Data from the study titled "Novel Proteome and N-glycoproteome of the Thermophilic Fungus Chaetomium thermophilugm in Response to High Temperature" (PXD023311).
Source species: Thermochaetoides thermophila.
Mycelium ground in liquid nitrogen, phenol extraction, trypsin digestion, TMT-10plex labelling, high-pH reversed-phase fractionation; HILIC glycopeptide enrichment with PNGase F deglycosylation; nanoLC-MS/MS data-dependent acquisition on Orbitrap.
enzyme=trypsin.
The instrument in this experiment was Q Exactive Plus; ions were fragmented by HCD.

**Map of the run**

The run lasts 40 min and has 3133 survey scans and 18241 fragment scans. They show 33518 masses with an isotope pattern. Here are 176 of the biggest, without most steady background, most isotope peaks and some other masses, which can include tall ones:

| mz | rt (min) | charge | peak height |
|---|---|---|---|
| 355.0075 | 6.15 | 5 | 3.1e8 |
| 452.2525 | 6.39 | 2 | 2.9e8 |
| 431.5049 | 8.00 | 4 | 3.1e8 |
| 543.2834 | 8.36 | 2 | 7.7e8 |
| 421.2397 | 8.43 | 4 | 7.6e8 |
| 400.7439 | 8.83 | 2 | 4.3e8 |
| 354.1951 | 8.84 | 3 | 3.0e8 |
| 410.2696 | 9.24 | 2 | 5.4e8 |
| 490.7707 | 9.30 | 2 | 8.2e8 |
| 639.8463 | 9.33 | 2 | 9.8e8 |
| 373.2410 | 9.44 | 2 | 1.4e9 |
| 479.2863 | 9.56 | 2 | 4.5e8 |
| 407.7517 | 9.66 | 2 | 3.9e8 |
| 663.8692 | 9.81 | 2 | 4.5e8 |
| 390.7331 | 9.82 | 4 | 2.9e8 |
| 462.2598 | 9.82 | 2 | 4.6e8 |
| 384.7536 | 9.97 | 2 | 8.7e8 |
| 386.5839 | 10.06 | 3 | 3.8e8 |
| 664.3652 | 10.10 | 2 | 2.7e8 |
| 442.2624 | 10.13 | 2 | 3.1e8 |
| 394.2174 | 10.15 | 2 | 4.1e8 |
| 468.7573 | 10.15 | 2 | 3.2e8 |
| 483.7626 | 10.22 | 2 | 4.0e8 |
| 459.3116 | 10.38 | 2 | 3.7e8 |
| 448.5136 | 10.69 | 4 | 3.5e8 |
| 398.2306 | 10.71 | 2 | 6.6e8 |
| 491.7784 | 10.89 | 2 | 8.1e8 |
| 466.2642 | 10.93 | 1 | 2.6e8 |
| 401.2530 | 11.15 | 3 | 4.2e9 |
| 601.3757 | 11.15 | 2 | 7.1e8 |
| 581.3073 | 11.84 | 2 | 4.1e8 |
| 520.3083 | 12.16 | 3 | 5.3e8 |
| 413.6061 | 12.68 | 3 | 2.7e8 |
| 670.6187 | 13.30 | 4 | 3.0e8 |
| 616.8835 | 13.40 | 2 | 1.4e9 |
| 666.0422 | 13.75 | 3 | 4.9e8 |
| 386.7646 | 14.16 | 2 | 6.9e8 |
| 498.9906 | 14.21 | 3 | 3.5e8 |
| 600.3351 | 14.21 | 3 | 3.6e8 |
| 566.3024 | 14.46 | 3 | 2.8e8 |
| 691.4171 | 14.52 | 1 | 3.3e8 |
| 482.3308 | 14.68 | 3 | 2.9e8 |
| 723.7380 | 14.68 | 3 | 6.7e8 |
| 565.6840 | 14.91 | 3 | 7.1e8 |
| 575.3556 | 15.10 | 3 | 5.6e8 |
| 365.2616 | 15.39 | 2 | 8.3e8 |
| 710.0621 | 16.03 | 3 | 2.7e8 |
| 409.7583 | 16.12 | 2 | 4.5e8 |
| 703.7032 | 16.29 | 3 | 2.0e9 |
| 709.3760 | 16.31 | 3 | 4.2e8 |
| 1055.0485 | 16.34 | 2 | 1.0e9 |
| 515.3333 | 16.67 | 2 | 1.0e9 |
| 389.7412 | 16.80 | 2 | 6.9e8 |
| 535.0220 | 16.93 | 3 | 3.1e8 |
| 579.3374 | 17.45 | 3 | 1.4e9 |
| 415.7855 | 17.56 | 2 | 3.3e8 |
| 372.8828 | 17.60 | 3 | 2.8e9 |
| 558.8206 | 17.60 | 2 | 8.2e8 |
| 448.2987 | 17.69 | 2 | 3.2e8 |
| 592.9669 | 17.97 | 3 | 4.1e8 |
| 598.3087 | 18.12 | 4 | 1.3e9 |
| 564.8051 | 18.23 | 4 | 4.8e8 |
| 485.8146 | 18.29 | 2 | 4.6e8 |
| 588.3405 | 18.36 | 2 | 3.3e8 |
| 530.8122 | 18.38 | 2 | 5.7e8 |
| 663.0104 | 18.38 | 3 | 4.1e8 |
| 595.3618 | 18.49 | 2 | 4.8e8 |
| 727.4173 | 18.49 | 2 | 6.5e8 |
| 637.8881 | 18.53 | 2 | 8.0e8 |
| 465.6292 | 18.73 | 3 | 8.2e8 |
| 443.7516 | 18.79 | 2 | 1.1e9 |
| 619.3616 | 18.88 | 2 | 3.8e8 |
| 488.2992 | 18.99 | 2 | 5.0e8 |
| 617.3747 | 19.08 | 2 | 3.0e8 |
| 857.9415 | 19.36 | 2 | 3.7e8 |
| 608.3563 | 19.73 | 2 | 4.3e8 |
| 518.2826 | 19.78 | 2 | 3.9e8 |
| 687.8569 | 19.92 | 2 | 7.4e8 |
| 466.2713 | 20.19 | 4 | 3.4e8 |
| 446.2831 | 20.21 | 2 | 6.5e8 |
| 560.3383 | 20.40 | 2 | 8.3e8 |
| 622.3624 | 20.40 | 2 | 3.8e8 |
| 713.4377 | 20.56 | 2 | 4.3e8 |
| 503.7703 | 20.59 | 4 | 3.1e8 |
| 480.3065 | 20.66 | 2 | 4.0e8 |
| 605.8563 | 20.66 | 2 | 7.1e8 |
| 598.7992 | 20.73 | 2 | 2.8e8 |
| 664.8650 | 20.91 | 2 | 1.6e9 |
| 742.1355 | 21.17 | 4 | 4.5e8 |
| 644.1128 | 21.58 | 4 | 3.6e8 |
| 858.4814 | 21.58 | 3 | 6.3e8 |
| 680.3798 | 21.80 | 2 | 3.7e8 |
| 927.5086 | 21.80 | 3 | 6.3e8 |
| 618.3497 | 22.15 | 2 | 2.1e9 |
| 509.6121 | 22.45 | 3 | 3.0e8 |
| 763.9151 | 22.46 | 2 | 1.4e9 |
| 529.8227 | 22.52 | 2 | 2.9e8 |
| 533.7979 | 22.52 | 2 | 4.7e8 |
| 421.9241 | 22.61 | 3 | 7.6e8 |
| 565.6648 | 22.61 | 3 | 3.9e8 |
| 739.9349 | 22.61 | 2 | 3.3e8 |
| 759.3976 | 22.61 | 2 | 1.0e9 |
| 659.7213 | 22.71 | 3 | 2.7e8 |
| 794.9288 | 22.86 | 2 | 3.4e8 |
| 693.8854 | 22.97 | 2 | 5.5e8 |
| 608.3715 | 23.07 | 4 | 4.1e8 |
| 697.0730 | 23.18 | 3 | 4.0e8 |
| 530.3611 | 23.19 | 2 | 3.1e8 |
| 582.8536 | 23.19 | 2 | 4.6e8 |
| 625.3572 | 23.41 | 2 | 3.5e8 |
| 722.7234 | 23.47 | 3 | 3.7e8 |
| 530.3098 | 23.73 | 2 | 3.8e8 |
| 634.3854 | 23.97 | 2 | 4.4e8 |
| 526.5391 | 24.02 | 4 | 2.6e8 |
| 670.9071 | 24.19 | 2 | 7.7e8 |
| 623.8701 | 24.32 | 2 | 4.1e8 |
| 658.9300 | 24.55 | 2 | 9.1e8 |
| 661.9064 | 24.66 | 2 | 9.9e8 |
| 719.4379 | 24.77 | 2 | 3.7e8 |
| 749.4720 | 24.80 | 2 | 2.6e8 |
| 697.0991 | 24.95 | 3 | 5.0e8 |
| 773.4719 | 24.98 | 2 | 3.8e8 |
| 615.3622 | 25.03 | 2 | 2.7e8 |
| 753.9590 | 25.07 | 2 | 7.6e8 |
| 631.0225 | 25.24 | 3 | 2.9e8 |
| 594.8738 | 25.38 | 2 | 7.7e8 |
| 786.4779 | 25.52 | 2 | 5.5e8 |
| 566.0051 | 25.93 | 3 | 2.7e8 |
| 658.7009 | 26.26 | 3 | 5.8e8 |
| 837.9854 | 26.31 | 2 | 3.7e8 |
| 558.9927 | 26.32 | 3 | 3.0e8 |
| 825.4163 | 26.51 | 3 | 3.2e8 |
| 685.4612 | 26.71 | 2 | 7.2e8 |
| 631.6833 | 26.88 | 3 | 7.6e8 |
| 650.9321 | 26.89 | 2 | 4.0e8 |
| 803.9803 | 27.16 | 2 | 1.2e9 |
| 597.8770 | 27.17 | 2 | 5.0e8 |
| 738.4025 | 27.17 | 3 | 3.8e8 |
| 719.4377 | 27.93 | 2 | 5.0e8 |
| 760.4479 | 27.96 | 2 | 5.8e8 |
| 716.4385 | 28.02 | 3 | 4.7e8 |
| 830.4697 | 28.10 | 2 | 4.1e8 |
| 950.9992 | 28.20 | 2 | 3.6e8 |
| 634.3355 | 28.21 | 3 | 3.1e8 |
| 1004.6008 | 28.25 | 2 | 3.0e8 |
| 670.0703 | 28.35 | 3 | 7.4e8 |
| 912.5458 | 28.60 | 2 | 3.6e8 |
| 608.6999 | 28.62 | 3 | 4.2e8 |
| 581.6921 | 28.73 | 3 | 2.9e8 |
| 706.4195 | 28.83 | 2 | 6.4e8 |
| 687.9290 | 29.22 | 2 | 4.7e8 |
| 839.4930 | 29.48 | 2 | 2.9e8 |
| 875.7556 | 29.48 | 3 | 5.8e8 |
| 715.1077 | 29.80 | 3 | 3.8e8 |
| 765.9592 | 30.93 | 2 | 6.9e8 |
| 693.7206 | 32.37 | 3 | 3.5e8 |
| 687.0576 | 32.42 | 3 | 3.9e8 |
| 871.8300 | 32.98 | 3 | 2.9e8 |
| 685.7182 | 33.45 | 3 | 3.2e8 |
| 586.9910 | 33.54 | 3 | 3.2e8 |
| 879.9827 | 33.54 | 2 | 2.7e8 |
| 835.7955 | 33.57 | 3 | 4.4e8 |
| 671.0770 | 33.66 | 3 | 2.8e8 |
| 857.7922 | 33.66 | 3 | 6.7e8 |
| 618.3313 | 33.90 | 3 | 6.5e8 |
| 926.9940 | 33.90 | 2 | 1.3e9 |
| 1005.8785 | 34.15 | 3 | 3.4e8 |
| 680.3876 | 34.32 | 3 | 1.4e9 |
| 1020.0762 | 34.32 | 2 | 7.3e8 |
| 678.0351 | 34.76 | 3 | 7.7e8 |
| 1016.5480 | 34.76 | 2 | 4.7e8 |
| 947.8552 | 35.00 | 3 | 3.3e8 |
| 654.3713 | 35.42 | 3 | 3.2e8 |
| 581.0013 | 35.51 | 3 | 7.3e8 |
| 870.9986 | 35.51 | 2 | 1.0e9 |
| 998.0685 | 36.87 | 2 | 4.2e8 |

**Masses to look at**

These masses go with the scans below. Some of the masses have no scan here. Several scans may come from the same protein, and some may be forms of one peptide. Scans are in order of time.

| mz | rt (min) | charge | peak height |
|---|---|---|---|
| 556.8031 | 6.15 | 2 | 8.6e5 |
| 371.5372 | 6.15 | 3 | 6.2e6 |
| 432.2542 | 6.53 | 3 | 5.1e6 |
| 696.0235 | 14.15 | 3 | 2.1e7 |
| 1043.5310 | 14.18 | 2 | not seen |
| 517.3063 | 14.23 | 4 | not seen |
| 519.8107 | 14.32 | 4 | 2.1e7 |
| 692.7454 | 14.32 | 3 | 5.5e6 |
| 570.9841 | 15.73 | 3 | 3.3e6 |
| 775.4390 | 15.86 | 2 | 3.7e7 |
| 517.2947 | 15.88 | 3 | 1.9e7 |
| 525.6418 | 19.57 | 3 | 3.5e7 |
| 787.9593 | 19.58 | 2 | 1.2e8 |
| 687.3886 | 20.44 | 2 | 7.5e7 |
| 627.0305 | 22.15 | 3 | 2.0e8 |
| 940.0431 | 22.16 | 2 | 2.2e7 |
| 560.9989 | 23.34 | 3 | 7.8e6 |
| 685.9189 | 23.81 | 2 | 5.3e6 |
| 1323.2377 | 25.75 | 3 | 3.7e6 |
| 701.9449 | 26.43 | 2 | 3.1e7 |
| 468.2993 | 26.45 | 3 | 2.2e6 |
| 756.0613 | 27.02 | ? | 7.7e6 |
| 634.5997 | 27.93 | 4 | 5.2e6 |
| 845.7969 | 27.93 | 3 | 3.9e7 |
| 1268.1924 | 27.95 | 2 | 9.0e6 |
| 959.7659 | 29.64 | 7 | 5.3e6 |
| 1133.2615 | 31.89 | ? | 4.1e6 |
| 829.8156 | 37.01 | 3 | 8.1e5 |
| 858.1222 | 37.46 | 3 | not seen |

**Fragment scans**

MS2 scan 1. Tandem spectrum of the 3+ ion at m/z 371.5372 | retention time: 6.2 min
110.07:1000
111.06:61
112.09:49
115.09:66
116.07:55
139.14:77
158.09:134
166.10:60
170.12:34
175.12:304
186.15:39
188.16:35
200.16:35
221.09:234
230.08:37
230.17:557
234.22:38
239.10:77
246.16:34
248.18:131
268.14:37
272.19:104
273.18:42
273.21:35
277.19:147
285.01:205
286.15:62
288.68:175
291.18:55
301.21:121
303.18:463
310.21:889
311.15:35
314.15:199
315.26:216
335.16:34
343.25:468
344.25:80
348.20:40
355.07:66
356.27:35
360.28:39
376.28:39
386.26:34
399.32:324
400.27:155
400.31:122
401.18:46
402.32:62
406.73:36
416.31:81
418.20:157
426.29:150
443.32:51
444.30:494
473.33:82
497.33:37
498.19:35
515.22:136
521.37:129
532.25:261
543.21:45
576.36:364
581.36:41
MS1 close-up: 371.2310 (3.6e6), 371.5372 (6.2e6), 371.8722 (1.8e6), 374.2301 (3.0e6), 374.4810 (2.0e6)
Peak labels: y1 = 175.12, y2 = 246.16, y3 = 303.18, y4 = 418.20, y5 = 532.25, y6^2+ = 335.16, b1 = 343.25, b2 = 444.30, b3 = 581.36, b3^2+ = 291.18, b4^2+ = 348.20, y1-17 = 158.09, y3-17 = 286.15, y4-17 = 401.18, y5-17 = 515.22, b2-18 = 426.29, a1 = 315.26, a2 = 416.31, ND internal = 230.08, immonium H = 110.07, immonium R-17 = 112.09, intact tag = 230.17
ID: (+229.16)-ITHNDGAR, 99%
Source protein: Vacuolar protein sorting/targeting protein 10 (CTHT_0009300, G0S0A2, Chaetomium thermophilum)

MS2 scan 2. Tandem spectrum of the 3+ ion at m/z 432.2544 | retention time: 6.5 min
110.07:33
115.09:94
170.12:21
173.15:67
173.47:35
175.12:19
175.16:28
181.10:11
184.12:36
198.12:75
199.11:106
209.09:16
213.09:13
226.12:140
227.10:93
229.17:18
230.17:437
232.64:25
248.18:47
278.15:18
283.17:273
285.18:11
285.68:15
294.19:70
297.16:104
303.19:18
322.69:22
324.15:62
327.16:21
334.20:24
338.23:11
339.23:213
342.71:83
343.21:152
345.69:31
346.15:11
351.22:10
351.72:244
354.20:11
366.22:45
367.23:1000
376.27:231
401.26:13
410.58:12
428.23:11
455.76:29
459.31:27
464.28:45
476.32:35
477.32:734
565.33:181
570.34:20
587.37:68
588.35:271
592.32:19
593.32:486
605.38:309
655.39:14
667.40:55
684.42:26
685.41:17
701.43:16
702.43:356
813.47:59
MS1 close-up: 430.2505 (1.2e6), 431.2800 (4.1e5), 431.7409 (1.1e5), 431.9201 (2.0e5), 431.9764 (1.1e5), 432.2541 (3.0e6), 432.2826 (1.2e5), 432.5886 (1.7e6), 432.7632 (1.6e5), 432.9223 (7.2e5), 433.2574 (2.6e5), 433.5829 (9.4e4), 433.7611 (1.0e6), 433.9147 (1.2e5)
Peak labels: y1 = 376.27, y2 = 477.32, y3 = 605.38, y3^2+ = 303.19, y4 = 702.43, y4^2+ = 351.72, b1 = 367.23, b1^2+ = 184.12, b2 = 464.28, b2^2+ = 232.64, b3 = 593.32, b3^2+ = 297.16, b4^2+ = 345.69, y2-18 = 459.31, y3-18 = 587.37, y3-17 = 588.35, y3-18^2+ = 294.19, y4-18 = 684.42, y4-18^2+ = 342.71, y4-17^2+ = 343.21, y5-18 = 813.47, y6-18^2+ = 455.76, a1 = 339.23, a3 = 565.33, PQ-28 internal = 198.12, PE-28 internal = 199.11, PE-18 internal = 209.09, PQ internal = 226.12, PE internal = 227.10, PEP internal = 324.15, PQT internal = 327.16, immonium H = 110.07, intact tag = 230.17
ID: (+229.16)-HPEPQTK(+229.16), 99%
Source protein: Vacuolar protein sorting/targeting protein 10 (CTHT_0009300, G0S0A2, Chaetomium thermophilum)

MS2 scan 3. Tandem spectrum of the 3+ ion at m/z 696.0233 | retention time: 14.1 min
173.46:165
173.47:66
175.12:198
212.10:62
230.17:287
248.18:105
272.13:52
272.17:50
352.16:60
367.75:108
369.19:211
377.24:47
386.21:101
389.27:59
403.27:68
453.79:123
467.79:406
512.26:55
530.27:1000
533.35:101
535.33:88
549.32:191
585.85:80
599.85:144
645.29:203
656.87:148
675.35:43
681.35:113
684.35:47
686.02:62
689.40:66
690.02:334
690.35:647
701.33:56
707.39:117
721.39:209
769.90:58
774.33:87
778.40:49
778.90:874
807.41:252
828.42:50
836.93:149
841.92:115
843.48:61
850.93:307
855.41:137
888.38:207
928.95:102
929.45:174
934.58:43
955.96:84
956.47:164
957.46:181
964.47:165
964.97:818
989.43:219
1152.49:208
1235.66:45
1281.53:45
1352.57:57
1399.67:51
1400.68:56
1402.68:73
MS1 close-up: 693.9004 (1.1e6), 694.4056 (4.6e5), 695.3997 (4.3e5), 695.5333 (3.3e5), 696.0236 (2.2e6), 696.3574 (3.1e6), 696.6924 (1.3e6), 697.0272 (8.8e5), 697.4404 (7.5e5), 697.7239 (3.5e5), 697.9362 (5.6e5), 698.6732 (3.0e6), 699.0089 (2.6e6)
Peak labels: y1 = 175.12, y3 = 386.21, y5 = 530.27, y6 = 645.29, y7 = 774.33, y8 = 888.38, y9 = 989.43, y10 = 1152.49, y11 = 1281.53, y12 = 1352.57, y13^2+ = 855.41, b1 = 377.24, b2^2+ = 367.75, b3^2+ = 403.27, b4 = 934.58, b4^2+ = 467.79, b5^2+ = 549.32, b6^2+ = 599.85, b7^2+ = 656.87, b8^2+ = 721.39, b9^2+ = 778.90, b10^2+ = 807.41, b11^2+ = 850.93, b13^2+ = 956.47, y2-17 = 272.13, y3-17 = 369.19, y5-18 = 512.26, b9-18^2+ = 769.90, b11-18^2+ = 841.92, parent-18^3+ = 690.02, parent-17^3+ = 690.35, PN internal = 212.10, intact tag = 230.17
ID: (+229.16)-FK(+229.16)AEYTNEDGSPNR, 99%
Source protein: DNA-directed RNA polymerases I, II, and III subunit RPABC1 (CTHT_0030140, G0S3P6, Chaetomium thermophilum)

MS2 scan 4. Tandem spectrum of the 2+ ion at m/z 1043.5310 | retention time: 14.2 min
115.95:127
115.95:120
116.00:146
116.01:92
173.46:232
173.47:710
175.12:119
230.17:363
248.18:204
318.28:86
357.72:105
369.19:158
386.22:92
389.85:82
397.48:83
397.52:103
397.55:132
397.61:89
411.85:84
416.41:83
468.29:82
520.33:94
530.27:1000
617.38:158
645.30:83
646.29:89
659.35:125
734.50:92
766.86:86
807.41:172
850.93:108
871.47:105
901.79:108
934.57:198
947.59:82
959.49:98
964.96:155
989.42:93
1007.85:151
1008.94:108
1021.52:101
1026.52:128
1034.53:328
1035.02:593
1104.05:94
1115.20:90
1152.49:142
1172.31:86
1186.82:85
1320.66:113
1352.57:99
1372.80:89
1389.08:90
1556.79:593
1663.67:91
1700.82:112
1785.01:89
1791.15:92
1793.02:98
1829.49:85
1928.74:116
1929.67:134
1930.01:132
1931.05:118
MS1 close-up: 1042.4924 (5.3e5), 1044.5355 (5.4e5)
The same neutral mass as scan 3, in a different charge state and at about the same time. The peaks in common include that scan's b11^2+, y1, y3, y5, y6, y9, y10 and y12.
Peak labels: y1 = 175.12, y3 = 386.22, y5 = 530.27, y6 = 645.30, y9 = 989.42, y10 = 1152.49, y12 = 1352.57, b2 = 734.50, b4 = 934.57, b9 = 1556.79, b10^2+ = 807.41, b11 = 1700.82, b11^2+ = 850.93, y3-17 = 369.19, parent-18^2+ = 1034.53, parent-17^2+ = 1035.02, intact tag = 230.17
ID: (+229.16)-FK(+229.16)AEYTNEDGSPNR, 99%
Source protein: DNA-directed RNA polymerases I, II, and III subunit RPABC1 (CTHT_0030140, G0S3P6, Chaetomium thermophilum)

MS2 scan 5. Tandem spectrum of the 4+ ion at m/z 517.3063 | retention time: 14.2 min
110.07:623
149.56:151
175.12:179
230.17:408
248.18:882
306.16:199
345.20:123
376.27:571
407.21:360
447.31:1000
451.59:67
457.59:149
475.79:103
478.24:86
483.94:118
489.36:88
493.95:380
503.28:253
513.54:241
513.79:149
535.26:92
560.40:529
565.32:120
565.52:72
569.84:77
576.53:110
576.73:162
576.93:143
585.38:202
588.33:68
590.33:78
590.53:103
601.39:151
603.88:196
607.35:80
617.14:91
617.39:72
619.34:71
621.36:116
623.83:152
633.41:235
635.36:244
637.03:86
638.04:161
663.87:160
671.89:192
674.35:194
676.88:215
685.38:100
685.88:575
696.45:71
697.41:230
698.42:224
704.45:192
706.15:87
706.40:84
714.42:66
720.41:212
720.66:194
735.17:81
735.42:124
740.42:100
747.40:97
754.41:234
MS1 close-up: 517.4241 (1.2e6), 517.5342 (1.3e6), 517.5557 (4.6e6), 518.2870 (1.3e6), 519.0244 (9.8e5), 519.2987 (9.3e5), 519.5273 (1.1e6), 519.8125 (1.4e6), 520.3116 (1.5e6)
Peak labels: -
ID: unassigned

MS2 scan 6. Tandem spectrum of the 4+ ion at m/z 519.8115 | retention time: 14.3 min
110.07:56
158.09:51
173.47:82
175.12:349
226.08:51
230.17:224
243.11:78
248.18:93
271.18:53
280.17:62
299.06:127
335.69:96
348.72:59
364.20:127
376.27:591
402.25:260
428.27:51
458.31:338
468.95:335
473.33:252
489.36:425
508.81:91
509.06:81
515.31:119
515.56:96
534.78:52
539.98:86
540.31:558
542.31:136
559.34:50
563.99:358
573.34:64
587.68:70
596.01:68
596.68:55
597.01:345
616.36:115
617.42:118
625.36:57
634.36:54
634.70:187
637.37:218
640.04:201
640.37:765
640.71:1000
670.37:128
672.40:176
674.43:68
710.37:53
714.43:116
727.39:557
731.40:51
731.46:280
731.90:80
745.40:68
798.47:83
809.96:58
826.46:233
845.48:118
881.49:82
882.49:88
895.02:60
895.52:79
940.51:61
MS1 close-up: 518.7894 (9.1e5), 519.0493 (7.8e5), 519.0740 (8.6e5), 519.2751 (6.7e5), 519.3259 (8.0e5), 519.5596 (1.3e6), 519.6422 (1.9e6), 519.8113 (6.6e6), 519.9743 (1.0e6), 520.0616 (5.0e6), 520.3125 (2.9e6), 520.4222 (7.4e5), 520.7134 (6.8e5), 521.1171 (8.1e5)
Peak labels: y1 = 175.12, y4 = 458.31, y5 = 573.34, y6 = 672.40, y9^2+ = 637.37, y11^2+ = 745.40, b3^2+ = 402.25, b6^3+ = 468.95, b8^2+ = 809.96, b8^3+ = 540.31, b9^2+ = 845.48, b9^3+ = 563.99, b10^2+ = 895.02, b10^3+ = 597.01, b11^3+ = 634.70, y1-17 = 158.09, y2-17 = 271.18, parent-18^4+ = 515.31, parent-17^4+ = 515.56, intact tag = 230.17, b10^2+ iso1 = 895.52
ID: (+229.16)-K(+229.16)TDEK(+229.16)DVDAVIR, 99%
Source protein: Putative dihydroorotate protein (CTHT_0037330, G0S7X5, Chaetomium thermophilum)

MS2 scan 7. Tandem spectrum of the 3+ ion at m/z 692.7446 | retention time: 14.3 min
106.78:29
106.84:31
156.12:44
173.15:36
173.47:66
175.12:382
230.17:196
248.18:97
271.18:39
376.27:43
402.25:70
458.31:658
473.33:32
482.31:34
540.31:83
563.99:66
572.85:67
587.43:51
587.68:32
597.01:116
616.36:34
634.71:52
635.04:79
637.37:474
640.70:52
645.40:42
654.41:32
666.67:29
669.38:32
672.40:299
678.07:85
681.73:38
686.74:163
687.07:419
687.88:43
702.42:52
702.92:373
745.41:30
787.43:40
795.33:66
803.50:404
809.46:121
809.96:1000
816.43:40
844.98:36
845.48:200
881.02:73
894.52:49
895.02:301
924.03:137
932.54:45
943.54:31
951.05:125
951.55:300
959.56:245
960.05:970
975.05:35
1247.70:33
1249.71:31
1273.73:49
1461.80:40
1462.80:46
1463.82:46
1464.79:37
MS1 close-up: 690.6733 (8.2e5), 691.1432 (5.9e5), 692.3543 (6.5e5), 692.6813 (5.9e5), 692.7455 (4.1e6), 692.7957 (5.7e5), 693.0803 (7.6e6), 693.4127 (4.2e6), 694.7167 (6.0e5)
Same neutral mass as scan 6, at another charge and at about the same time. Recurring here: scan 6's b8^2+, b9^2+, b10^2+, y1, y4, y6, y9^2+ and y11^2+.
Peak labels: y1 = 175.12, y4 = 458.31, y6 = 672.40, y7 = 787.43, y8^2+ = 572.85, y9 = 1273.73, y9^2+ = 637.37, y11^2+ = 745.41, b1 = 587.43, b3 = 803.50, b3^2+ = 402.25, b4 = 932.54, b5^2+ = 645.40, b6^2+ = 702.92, b8^2+ = 809.96, b9^2+ = 845.48, b10^2+ = 895.02, b11^2+ = 951.55, y2-17 = 271.18, parent-18^3+ = 686.74, parent-17^3+ = 687.07, intact tag = 230.17
ID: (+229.16)-K(+229.16)TDEK(+229.16)DVDAVIR, 99%
Source protein: Putative dihydroorotate protein (CTHT_0037330, G0S7X5, Chaetomium thermophilum)

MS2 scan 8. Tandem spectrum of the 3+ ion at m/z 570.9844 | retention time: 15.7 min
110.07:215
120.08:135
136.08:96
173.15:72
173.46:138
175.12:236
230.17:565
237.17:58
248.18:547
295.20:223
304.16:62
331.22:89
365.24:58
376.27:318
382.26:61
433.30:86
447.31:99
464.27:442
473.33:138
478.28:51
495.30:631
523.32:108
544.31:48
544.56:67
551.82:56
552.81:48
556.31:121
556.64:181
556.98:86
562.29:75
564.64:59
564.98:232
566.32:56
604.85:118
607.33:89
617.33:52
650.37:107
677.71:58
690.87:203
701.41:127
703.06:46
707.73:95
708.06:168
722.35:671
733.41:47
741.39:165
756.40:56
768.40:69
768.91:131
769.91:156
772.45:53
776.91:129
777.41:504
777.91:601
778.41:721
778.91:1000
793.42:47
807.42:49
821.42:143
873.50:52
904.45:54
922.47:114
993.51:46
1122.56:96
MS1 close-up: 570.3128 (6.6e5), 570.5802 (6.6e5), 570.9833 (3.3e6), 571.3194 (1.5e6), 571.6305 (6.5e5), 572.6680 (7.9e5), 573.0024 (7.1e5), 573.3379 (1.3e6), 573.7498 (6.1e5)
Peak labels: y1 = 175.12, y3^2+ = 295.20, y7^2+ = 495.30, y8^2+ = 552.81, y9^2+ = 617.33, y10^2+ = 690.87, b1 = 331.22, b2 = 478.28, b3 = 607.33, b4 = 722.35, b5 = 821.42, b6 = 922.47, b7 = 993.51, b8 = 1122.56, b10^2+ = 768.91, y4-17 = 701.41, y5-17 = 772.45, y6-17 = 873.50, b6-18 = 904.45, parent-18^3+ = 564.98, immonium F = 120.08, intact tag = 230.17
ID: (+229.16)-TFEDVTAEGK(+229.16)R, 99%
Source protein: Vacuolar protein sorting/targeting protein 10 (CTHT_0009300, G0S0A2, Chaetomium thermophilum)

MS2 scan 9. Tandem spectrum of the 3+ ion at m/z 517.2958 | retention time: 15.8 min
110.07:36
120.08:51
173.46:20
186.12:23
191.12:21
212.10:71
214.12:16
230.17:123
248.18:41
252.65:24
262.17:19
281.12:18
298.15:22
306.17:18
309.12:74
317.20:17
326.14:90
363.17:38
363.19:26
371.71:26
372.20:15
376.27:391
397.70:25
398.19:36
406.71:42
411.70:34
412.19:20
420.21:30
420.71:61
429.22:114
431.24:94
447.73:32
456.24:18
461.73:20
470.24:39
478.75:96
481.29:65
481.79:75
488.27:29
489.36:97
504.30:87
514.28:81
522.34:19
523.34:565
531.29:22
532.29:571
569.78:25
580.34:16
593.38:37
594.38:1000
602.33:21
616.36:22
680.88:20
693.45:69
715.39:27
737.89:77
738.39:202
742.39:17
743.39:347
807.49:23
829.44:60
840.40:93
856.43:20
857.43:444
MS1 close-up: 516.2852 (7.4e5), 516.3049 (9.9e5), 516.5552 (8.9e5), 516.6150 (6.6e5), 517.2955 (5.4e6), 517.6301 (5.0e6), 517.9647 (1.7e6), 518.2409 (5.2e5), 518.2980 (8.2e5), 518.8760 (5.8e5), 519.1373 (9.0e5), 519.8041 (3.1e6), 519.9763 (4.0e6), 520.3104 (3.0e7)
Peak labels: y1 = 376.27, y2 = 523.34, y2^2+ = 262.17, y3 = 594.38, y4 = 693.45, y5 = 807.49, b1 = 317.20, b2 = 431.24, b3 = 532.29, b5 = 743.39, b6 = 857.43, b3-18 = 514.28, b6-17 = 840.40, a3 = 504.30, a5 = 715.39, a6 = 829.44, NV-28 internal = 186.12, PN internal = 212.10, NV internal = 214.12, PNN internal = 326.14, immonium F = 120.08, intact tag = 230.17
ID: (+229.16)-SNTPNNVAFK(+229.16), 99%
Source protein: Mitochondrial outer membrane protein porin (CTHT_0063120, G0SEB1, Chaetomium thermophilum)

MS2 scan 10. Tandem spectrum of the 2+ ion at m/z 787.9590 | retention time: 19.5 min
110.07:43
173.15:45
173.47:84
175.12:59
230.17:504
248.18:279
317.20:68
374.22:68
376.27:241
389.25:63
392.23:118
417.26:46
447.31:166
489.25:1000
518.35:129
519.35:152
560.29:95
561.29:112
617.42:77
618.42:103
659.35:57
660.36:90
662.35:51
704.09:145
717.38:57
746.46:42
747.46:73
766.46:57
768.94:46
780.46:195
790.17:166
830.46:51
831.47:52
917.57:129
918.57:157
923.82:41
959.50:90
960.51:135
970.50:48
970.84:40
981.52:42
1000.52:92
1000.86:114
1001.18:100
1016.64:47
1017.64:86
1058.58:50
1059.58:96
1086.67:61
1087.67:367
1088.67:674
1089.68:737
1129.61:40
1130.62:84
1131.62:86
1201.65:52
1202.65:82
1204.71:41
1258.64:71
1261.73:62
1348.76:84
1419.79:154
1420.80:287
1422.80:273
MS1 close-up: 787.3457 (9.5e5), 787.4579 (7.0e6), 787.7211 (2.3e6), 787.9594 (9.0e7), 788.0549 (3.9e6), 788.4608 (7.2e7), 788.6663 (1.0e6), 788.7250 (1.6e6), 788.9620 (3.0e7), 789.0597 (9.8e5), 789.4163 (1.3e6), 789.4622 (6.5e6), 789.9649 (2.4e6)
Peak labels: y1 = 376.27, y2 = 447.31, y3 = 518.35, y4 = 617.42, y5 = 746.46, y9 = 1086.67, b1 = 317.20, b2 = 374.22, b3 = 489.25, b4 = 560.29, b5 = 659.35, intact tag = 230.17
ID: (+229.16)-SGN(+0.98)AVGLEVAAK(+229.16), 99%
Source protein: Mitochondrial outer membrane protein porin (CTHT_0063120, G0SEB1, Chaetomium thermophilum)

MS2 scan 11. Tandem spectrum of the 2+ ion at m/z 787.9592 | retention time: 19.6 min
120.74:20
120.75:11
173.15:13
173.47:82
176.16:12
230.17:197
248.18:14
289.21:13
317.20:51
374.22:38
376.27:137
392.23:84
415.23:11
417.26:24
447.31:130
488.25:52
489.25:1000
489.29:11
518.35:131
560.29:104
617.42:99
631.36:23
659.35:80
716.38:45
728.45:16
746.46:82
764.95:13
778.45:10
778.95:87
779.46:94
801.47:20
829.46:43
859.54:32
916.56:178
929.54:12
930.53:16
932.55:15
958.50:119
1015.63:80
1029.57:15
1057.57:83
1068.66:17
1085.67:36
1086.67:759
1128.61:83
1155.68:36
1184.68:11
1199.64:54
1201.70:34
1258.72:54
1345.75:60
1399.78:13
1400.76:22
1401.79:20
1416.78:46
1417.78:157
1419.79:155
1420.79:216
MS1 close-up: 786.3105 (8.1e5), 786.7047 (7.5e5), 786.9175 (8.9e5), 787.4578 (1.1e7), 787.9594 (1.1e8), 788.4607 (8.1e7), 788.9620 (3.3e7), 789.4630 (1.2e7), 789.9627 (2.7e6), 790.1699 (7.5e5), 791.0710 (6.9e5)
The same precursor as scan 10 and at about the same time. The peaks in common include that scan's b4, b5, y1, y2, y3, y4, y5 and y9.
Peak labels: y1 = 376.27, y2 = 447.31, y3 = 518.35, y4 = 617.42, y5 = 746.46, y6 = 859.54, y7 = 916.56, y8 = 1015.63, y9 = 1086.67, y10 = 1201.70, y11 = 1258.72, b1 = 317.20, b2 = 374.22, b3 = 489.25, b4 = 560.29, b5 = 659.35, b6 = 716.38, b7 = 829.46, b8 = 958.50, b9 = 1057.57, b10 = 1128.61, b11 = 1199.64, y5-18 = 728.45, y9-18 = 1068.66, y10-17 = 1184.68, a1 = 289.21, a5 = 631.36, a7 = 801.47, a9 = 1029.57, parent-18^2+ = 778.95, intact tag = 230.17, parent-18^2+ iso1 = 779.46
ID: (+229.16)-SGN(+0.98)AVGLEVAAK(+229.16), 99%
Source protein: Mitochondrial outer membrane protein porin (CTHT_0063120, G0SEB1, Chaetomium thermophilum)

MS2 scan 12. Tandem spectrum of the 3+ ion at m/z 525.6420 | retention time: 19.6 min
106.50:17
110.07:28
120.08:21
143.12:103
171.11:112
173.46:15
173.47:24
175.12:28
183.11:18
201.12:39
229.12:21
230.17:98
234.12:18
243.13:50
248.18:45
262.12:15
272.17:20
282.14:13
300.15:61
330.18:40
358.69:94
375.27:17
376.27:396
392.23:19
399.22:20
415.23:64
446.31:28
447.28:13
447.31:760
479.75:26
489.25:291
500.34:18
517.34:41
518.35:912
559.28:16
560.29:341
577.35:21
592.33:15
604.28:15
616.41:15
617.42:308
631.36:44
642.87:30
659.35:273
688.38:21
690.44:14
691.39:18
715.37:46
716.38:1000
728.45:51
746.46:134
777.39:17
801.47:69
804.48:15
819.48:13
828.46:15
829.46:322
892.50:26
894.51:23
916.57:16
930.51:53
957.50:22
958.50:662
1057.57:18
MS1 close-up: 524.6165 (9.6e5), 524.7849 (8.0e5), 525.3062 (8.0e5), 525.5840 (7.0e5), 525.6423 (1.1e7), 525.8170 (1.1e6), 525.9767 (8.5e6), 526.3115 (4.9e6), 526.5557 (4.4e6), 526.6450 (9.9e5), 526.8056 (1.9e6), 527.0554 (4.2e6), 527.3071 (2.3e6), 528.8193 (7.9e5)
Same neutral mass as scan 11, at another charge and at about the same time. Shared peaks include that scan's b8, b9, y1, y2, y3, y4, y5 and y7.
Peak labels: y1 = 376.27, y2 = 447.31, y3 = 518.35, y4 = 617.42, y5 = 746.46, y7 = 916.57, b3 = 489.25, b4 = 560.29, b5 = 659.35, b6 = 716.38, b7 = 829.46, b8 = 958.50, b9 = 1057.57, y3-18 = 500.34, y5-18 = 728.45, a5 = 631.36, a6 = 688.38, a7 = 801.47, a8 = 930.51, AV-28 internal = 143.12, AV internal = 171.11, EV-28 internal = 201.12, EV internal = 229.12, LE internal = 243.13, GLE-18 internal = 282.14, GLE internal = 300.15, VGLE internal = 399.22, intact tag = 230.17
ID: (+229.16)-SGN(+0.98)AVGLEVAAK(+229.16), 95%
Source protein: Mitochondrial outer membrane protein porin (CTHT_0063120, G0SEB1, Chaetomium thermophilum)

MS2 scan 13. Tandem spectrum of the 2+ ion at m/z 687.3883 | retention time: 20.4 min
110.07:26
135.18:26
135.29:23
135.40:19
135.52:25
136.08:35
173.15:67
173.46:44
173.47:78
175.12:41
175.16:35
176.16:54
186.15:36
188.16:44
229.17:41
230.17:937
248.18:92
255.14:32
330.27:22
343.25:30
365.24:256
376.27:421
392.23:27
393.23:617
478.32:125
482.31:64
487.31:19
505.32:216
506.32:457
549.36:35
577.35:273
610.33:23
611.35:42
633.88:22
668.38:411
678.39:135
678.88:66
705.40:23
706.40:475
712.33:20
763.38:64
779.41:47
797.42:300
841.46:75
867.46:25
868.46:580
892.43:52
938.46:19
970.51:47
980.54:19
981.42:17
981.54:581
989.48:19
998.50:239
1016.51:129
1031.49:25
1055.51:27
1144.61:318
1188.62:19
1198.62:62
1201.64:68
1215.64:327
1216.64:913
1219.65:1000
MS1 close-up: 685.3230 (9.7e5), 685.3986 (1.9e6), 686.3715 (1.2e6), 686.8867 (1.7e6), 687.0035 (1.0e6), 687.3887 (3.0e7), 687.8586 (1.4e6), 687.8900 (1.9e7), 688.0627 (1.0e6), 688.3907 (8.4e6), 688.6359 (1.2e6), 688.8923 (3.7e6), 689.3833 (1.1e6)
Peak labels: y1 = 376.27, y2 = 505.32, y3 = 668.38, y4 = 797.42, y5 = 868.46, y6 = 981.54, b1 = 393.23, b2 = 506.32, b3 = 577.35, b4 = 706.40, b6 = 998.50, y2-18 = 487.31, y4-18 = 779.41, a1 = 365.24, a2 = 478.32, a3 = 549.36, a6 = 970.51, immonium Y = 136.08, intact tag = 230.17
ID: (+229.16)-YLAEYEK(+229.16), 99%
Source protein: Mannose-1-phosphate guanyltransferase (CTHT_0042260, G0SAH0, Chaetomium thermophilum)

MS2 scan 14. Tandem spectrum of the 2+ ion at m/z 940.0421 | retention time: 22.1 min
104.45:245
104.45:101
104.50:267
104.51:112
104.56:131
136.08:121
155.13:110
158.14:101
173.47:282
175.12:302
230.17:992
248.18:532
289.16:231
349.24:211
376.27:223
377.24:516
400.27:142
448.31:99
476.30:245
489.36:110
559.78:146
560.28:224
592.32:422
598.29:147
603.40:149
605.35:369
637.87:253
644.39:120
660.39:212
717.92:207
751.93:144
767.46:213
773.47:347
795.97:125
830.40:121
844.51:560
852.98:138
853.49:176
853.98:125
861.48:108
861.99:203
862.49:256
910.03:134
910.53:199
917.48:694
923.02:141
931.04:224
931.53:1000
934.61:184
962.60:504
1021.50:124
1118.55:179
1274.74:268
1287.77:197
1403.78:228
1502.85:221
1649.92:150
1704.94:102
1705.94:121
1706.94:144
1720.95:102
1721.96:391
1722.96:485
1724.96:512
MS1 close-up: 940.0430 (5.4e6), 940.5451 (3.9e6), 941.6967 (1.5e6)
Peak labels: y1 = 175.12, y2 = 289.16, y5 = 592.32, y8 = 917.48, y9 = 1274.74, y9^2+ = 637.87, y10 = 1403.78, y11 = 1502.85, y11^2+ = 751.93, b1 = 377.24, b2 = 476.30, b3 = 605.35, b4 = 962.60, b7 = 1287.77, b7^2+ = 644.39, b8^2+ = 717.92, b9^2+ = 767.46, b10^2+ = 795.97, b11^2+ = 852.98, a1 = 349.24, a2 = 448.31, a4 = 934.61, parent-18^2+ = 931.04, parent-17^2+ = 931.53, intact tag = 230.17, b11^2+ iso1 = 853.49
ID: (+229.16)-FVEK(+229.16)PVEFVGNR, 99%
Source protein: Mannose-1-phosphate guanyltransferase (CTHT_0042260, G0SAH0, Chaetomium thermophilum)

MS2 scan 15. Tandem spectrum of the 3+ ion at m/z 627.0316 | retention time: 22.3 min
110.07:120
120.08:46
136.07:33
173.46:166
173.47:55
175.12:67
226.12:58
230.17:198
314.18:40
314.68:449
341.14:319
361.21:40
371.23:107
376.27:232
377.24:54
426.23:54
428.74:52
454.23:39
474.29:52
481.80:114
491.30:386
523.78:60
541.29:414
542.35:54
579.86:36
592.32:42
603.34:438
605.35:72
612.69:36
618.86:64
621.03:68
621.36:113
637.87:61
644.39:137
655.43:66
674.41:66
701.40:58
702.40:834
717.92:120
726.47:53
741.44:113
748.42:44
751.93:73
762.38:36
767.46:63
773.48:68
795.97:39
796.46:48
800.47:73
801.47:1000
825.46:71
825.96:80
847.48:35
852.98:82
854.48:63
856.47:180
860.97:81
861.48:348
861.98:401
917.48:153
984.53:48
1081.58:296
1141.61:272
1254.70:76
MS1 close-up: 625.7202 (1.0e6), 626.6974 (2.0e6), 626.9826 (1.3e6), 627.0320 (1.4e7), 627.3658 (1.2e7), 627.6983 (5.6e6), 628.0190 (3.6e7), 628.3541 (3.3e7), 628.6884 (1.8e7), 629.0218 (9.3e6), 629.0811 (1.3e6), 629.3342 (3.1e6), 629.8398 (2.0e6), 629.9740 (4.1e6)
Same neutral mass as scan 14, in a different charge state and at about the same time. Shared peaks include scan 14's b9^2+, b10^2+, b11^2+, y1, y5, y8, y9^2+ and y11^2+.
Peak labels: y1 = 175.12, y5 = 592.32, y8 = 917.48, y9^2+ = 637.87, y10^2+ = 702.40, y11^2+ = 751.93, b1 = 377.24, b3 = 605.35, b4^2+ = 481.80, b6^2+ = 579.86, b7^2+ = 644.39, b8^2+ = 717.92, b9^2+ = 767.46, b10^2+ = 795.97, b11^2+ = 852.98, parent-18^3+ = 621.03, parent-17^3+ = 621.36, immonium F = 120.08, intact tag = 230.17, b10^2+ iso1 = 796.46
ID: (+229.16)-FVEK(+229.16)PVEFVGNR, 99%
Source protein: Mannose-1-phosphate guanyltransferase (CTHT_0042260, G0SAH0, Chaetomium thermophilum)

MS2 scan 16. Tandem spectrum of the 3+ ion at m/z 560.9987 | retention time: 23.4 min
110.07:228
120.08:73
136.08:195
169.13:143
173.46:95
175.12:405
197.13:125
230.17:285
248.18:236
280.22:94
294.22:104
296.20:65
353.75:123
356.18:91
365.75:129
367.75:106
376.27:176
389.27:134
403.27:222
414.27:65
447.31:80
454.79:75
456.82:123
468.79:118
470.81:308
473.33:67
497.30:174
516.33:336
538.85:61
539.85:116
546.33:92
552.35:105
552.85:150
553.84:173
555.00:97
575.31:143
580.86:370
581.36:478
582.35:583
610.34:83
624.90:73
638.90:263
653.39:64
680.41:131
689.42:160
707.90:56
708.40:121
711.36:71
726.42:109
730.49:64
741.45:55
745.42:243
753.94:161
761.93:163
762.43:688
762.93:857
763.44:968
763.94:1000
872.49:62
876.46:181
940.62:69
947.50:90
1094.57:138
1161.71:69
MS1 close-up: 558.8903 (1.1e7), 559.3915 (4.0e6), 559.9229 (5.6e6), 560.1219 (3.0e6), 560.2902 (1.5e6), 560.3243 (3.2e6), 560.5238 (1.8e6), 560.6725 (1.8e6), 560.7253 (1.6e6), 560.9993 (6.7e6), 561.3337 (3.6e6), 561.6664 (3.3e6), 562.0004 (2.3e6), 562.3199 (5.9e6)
Peak labels: y1 = 175.12, y5 = 575.31, y7 = 745.42, y8 = 876.46, y9 = 947.50, y10 = 1094.57, b1^2+ = 294.22, b2^2+ = 367.75, b3^2+ = 403.27, b4^2+ = 468.79, b5^2+ = 497.30, b6^2+ = 553.84, b7^2+ = 582.35, b8^2+ = 638.90, b9^2+ = 689.42, b10^2+ = 753.94, b9-18^2+ = 680.41, parent-18^3+ = 555.00, immonium F = 120.08, intact tag = 230.17
ID: (+229.16)-K(+229.16)FAMGLGLTER, 99%
Source protein: Putative dihydroorotate protein (CTHT_0037330, G0S7X5, Chaetomium thermophilum)

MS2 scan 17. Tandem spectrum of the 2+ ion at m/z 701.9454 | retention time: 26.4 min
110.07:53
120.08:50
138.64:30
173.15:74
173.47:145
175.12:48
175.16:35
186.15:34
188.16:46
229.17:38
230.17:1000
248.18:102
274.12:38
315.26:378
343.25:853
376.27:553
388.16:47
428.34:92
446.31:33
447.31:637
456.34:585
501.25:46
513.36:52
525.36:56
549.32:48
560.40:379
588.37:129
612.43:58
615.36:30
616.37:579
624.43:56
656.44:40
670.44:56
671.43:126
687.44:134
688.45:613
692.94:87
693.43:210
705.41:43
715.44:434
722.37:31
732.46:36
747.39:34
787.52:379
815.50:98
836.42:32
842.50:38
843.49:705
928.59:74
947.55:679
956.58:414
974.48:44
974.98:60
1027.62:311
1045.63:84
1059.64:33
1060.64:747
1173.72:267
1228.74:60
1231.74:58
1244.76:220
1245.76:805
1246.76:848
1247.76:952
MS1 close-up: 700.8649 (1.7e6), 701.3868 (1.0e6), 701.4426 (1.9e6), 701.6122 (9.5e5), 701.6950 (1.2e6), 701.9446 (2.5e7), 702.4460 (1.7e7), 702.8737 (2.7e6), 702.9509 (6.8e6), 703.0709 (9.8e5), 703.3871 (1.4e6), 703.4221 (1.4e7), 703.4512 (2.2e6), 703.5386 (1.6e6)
Peak labels: y1 = 376.27, y2 = 447.31, y3 = 560.40, y4 = 688.45, y5 = 787.52, y6 = 947.55, y7 = 1060.64, b1 = 343.25, b2 = 456.34, b3 = 616.37, b4 = 715.44, b5 = 843.49, b6 = 956.58, b7 = 1027.62, y4-18 = 670.44, y4-17 = 671.43, a1 = 315.26, a2 = 428.34, a3 = 588.37, a4 = 687.44, a5 = 815.50, a6 = 928.59, parent-18^2+ = 692.94, parent-17^2+ = 693.43, LC(+57.02) internal = 274.12, C(+57.02)VQ internal = 388.16, LC(+57.02)VQ internal = 501.25, intact tag = 230.17
ID: (+229.16)-LLC(+57.02)VQIAK(+229.16), 99%
Source protein: Putative dihydroorotate protein (CTHT_0037330, G0S7X5, Chaetomium thermophilum)

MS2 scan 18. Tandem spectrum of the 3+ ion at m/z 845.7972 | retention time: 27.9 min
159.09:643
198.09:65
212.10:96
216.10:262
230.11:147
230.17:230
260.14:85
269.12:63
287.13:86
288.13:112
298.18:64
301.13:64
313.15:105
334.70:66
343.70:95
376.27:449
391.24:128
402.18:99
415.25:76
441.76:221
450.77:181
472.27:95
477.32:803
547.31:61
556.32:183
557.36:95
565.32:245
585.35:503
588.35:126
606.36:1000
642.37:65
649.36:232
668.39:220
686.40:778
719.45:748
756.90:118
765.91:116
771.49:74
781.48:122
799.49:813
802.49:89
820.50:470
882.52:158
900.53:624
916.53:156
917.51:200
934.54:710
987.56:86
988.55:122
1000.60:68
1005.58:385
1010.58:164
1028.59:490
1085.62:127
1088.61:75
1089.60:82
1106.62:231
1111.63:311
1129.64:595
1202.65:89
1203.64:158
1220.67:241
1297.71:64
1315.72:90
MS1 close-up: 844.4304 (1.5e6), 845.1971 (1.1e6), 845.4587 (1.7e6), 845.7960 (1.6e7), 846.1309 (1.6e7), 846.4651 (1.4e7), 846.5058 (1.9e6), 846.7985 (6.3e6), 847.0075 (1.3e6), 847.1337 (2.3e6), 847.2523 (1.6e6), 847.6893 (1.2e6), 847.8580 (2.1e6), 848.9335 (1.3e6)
Peak labels: y1 = 376.27, y2 = 477.32, y3 = 606.36, y4 = 719.45, y5 = 820.50, y6 = 934.54, y7 = 1005.58, y8 = 1106.62, y9 = 1220.67, b2 = 415.25, b3 = 472.27, b4 = 585.35, b5 = 686.40, b6 = 799.49, b7 = 900.53, b8 = 1028.59, b9 = 1129.64, b10 = 1315.72, y3-18 = 588.35, y5-18 = 802.49, y6-18 = 916.53, y6-17 = 917.51, y7-18 = 987.56, y7-17 = 988.55, y8-18 = 1088.61, y8-17 = 1089.60, y9-18 = 1202.65, y9-17 = 1203.64, b5-18 = 668.39, b6-18 = 781.48, b7-18 = 882.52, b8-18 = 1010.58, b9-18 = 1111.63, b10-18 = 1297.71, a4 = 557.36, a6 = 771.49, a8 = 1000.60, NT-18 internal = 198.09, TQ-18 internal = 212.10, NT internal = 216.10, TQ internal = 230.11, TW-28 internal = 260.14, NTA-18 internal = 269.12, NTA internal = 287.13, TW internal = 288.13, WN internal = 301.13, TWN internal = 402.18, immonium W = 159.09, intact tag = 230.17
ID: (+229.16)-ANGLTLTQTWNTANTLETK(+229.16), 99%
Source protein: Mitochondrial outer membrane protein porin (CTHT_0063120, G0SEB1, Chaetomium thermophilum)

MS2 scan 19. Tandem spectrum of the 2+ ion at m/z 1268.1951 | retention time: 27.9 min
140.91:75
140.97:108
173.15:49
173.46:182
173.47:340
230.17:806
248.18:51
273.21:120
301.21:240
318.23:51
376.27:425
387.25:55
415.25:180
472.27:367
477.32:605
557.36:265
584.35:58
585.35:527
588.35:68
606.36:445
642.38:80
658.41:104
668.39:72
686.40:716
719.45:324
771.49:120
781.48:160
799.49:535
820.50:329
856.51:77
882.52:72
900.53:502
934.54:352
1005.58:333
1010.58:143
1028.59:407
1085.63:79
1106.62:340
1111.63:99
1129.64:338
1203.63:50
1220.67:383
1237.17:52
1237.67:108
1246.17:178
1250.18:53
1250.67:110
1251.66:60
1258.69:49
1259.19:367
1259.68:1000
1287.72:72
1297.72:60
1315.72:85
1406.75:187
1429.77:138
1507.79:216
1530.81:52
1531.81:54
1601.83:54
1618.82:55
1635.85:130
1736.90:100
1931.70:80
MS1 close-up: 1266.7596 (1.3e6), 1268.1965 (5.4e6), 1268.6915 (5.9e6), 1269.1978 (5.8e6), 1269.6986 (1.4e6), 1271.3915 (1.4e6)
The same neutral mass as scan 18, at another charge and at about the same time. Recurring here: scan 18's y2, y3, y4, y5, y6, y7, y8 and y9.
Peak labels: y1 = 376.27, y2 = 477.32, y3 = 606.36, y4 = 719.45, y5 = 820.50, y6 = 934.54, y7 = 1005.58, y8 = 1106.62, y9 = 1220.67, y10 = 1406.75, y11 = 1507.79, y12 = 1635.85, y13 = 1736.90, b1 = 301.21, b2 = 415.25, b3 = 472.27, b4 = 585.35, b5 = 686.40, b6 = 799.49, b7 = 900.53, b8 = 1028.59, b9 = 1129.64, b10 = 1315.72, b11 = 1429.77, b12 = 1530.81, b13 = 1601.83, y3-18 = 588.35, y9-17 = 1203.63, y12-17 = 1618.82, b5-18 = 668.39, b6-18 = 781.48, b7-18 = 882.52, b8-18 = 1010.58, b9-18 = 1111.63, b10-18 = 1297.72, a1 = 273.21, a2 = 387.25, a4 = 557.36, a5 = 658.41, a6 = 771.49, a10 = 1287.72, parent-18^2+ = 1259.19, parent-17^2+ = 1259.68, intact tag = 230.17, b12 iso1 = 1531.81
ID: (+229.16)-ANGLTLTQTWNTANTLETK(+229.16), 99%
Source protein: Mitochondrial outer membrane protein porin (CTHT_0063120, G0SEB1, Chaetomium thermophilum)

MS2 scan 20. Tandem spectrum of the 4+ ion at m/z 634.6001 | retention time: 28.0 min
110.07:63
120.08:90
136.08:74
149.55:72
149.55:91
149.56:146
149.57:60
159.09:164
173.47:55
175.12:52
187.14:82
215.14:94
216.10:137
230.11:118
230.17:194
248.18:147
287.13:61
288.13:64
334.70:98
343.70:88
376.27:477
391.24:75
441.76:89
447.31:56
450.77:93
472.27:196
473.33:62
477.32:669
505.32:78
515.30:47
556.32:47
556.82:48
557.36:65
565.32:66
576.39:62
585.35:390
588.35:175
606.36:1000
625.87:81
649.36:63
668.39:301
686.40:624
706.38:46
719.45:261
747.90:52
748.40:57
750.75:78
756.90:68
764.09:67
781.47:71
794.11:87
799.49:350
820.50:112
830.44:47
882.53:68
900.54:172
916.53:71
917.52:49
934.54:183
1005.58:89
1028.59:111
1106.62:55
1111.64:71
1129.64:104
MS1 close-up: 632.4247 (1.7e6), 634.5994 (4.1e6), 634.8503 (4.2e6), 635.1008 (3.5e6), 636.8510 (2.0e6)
Same neutral mass as scan 18, at another charge and at about the same time. Recurring here: that scan's y1, y2, y3, y4, y5, y6, y7 and y8.
Peak labels: y1 = 376.27, y2 = 477.32, y3 = 606.36, y4 = 719.45, y5 = 820.50, y6 = 934.54, y7 = 1005.58, y8 = 1106.62, b3 = 472.27, b4 = 585.35, b5 = 686.40, b6 = 799.49, b7 = 900.54, b8 = 1028.59, b9 = 1129.64, y3-18 = 588.35, y6-18 = 916.53, y6-17 = 917.52, b5-18 = 668.39, b6-18 = 781.47, b7-18 = 882.53, b9-18 = 1111.64, a4 = 557.36, LT-28 internal = 187.14, LT internal = 215.14, NT internal = 216.10, TQ internal = 230.11, NTA internal = 287.13, TW internal = 288.13, immonium W = 159.09, intact tag = 230.17
ID: (+229.16)-ANGLTLTQTWNTANTLETK(+229.16), 99%
Source protein: Mitochondrial outer membrane protein porin (CTHT_0063120, G0SEB1, Chaetomium thermophilum)

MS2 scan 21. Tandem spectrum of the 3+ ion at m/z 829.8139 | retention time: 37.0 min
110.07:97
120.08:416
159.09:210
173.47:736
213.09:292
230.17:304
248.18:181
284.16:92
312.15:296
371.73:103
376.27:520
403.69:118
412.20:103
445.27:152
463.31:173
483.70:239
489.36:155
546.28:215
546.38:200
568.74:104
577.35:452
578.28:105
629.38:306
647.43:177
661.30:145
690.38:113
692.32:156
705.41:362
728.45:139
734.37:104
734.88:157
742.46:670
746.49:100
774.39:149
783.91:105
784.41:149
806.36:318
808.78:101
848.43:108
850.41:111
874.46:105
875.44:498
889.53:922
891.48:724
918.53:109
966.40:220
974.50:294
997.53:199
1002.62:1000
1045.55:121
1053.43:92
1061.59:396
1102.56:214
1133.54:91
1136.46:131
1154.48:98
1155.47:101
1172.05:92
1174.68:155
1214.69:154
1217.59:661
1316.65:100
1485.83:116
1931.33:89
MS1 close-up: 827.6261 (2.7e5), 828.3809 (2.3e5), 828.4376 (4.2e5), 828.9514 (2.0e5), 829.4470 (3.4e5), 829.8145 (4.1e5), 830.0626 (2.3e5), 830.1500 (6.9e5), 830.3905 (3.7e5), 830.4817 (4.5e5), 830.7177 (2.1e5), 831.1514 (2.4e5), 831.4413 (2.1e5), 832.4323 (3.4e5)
Peak labels: y1 = 376.27, y2 = 463.31, y3 = 577.35, y4 = 705.41, y5 = 891.48, y7 = 1061.59, y8 = 1174.68, y11 = 1485.83, b5 = 629.38, b6 = 742.46, b7 = 889.53, b8 = 1002.62, b10 = 1214.69, y5-17 = 874.46, PD internal = 213.09, PDV internal = 312.15, immonium F = 120.08, immonium W = 159.09, intact tag = 230.17
ID: (+229.16)-TGAGILFLPDVIGIWQNSK(+229.16), 99%
Source protein: Putative cytoplasm protein (CTHT_0039900, G0S8P8, Chaetomium thermophilum)

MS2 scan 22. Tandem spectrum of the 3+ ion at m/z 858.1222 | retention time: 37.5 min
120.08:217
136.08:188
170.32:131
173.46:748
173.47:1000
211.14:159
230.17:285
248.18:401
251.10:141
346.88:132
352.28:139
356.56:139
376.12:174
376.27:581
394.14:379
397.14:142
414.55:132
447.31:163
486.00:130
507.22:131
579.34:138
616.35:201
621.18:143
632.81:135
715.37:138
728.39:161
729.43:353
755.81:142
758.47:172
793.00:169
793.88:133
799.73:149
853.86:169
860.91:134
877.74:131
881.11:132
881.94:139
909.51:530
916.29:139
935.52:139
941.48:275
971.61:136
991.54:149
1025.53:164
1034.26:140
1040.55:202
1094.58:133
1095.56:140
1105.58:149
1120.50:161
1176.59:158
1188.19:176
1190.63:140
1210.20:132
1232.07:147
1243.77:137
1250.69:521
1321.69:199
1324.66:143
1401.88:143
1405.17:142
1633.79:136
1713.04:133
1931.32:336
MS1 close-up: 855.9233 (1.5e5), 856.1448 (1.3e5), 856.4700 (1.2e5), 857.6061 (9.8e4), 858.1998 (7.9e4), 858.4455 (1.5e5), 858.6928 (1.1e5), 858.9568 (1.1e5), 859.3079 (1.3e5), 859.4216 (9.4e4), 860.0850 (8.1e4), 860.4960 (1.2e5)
Peak labels: -
ID: none found

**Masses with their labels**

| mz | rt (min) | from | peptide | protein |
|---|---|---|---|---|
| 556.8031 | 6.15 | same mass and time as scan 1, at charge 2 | (+229.16)-ITHNDGAR | Vacuolar protein sorting/targeting protein 10 (G0S0A2) |
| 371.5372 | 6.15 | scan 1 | (+229.16)-ITHNDGAR | Vacuolar protein sorting/targeting protein 10 (G0S0A2) |
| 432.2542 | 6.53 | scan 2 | (+229.16)-HPEPQTK(+229.16) | Vacuolar protein sorting/targeting protein 10 (G0S0A2) |
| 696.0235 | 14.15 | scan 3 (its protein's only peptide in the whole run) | (+229.16)-FK(+229.16)AEYTNEDGSPNR | DNA-directed RNA polymerases I, II, and III subunit RPABC1 (G0S3P6) (rests on one peptide) |
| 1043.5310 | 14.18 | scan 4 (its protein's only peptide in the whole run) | (+229.16)-FK(+229.16)AEYTNEDGSPNR | DNA-directed RNA polymerases I, II, and III subunit RPABC1 (G0S3P6) (rests on one peptide) |
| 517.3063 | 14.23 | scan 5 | unassigned | - |
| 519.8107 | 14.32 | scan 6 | (+229.16)-K(+229.16)TDEK(+229.16)DVDAVIR | Putative dihydroorotate protein (G0S7X5) |
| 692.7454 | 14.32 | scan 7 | (+229.16)-K(+229.16)TDEK(+229.16)DVDAVIR | Putative dihydroorotate protein (G0S7X5) |
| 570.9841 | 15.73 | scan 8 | (+229.16)-TFEDVTAEGK(+229.16)R | Vacuolar protein sorting/targeting protein 10 (G0S0A2) |
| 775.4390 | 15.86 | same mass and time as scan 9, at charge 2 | (+229.16)-SNTPNNVAFK(+229.16) | Mitochondrial outer membrane protein porin (G0SEB1) |
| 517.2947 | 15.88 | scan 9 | (+229.16)-SNTPNNVAFK(+229.16) | Mitochondrial outer membrane protein porin (G0SEB1) |
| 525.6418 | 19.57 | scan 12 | (+229.16)-SGN(+0.98)AVGLEVAAK(+229.16) | Mitochondrial outer membrane protein porin (G0SEB1) |
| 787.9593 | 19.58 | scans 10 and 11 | (+229.16)-SGN(+0.98)AVGLEVAAK(+229.16) | Mitochondrial outer membrane protein porin (G0SEB1) |
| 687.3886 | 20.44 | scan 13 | (+229.16)-YLAEYEK(+229.16) | Mannose-1-phosphate guanyltransferase (G0SAH0) |
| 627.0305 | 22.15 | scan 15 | (+229.16)-FVEK(+229.16)PVEFVGNR | Mannose-1-phosphate guanyltransferase (G0SAH0) |
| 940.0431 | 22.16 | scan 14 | (+229.16)-FVEK(+229.16)PVEFVGNR | Mannose-1-phosphate guanyltransferase (G0SAH0) |
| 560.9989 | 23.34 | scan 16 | (+229.16)-K(+229.16)FAMGLGLTER | Putative dihydroorotate protein (G0S7X5) |
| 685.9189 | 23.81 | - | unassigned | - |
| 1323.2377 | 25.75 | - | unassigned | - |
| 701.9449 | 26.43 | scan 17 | (+229.16)-LLC(+57.02)VQIAK(+229.16) | Putative dihydroorotate protein (G0S7X5) |
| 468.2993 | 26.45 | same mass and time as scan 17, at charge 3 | (+229.16)-LLC(+57.02)VQIAK(+229.16) | Putative dihydroorotate protein (G0S7X5) |
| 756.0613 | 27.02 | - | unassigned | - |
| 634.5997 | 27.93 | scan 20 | (+229.16)-ANGLTLTQTWNTANTLETK(+229.16) | Mitochondrial outer membrane protein porin (G0SEB1) |
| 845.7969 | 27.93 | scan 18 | (+229.16)-ANGLTLTQTWNTANTLETK(+229.16) | Mitochondrial outer membrane protein porin (G0SEB1) |
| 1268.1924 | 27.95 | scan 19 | (+229.16)-ANGLTLTQTWNTANTLETK(+229.16) | Mitochondrial outer membrane protein porin (G0SEB1) |
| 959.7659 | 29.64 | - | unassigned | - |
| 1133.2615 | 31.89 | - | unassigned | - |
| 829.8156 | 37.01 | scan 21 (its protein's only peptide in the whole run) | (+229.16)-TGAGILFLPDVIGIWQNSK(+229.16) | Putative cytoplasm protein (G0S8P8) (rests on one peptide) |
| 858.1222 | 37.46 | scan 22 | unassigned | - |

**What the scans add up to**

- Scans 1, 2 and 8: 3 peptides of Vacuolar protein sorting/targeting protein 10 (CTHT_0009300, G0S0A2, Chaetomium thermophilum). These scans cover residues 398-408, 603-609 and 1055-1062 of its 1528 residues.
- Scans 6, 7, 16 and 17: 3 peptides of Putative dihydroorotate protein (CTHT_0037330, G0S7X5, Chaetomium thermophilum). These scans cover residues 223-233, 254-261 and 264-275 of its 499 residues.
- Scans 9, 10, 11, 12, 18, 19 and 20: 3 peptides of Mitochondrial outer membrane protein porin (CTHT_0063120, G0SEB1, Chaetomium thermophilum). These scans cover residues 33-42, 65-83 and 213-224 of its 283 residues.
- Scans 13, 14 and 15: 2 peptides of Mannose-1-phosphate guanyltransferase (CTHT_0042260, G0SAH0, Chaetomium thermophilum). These scans cover residues 63-69 and 160-171 of its 364 residues.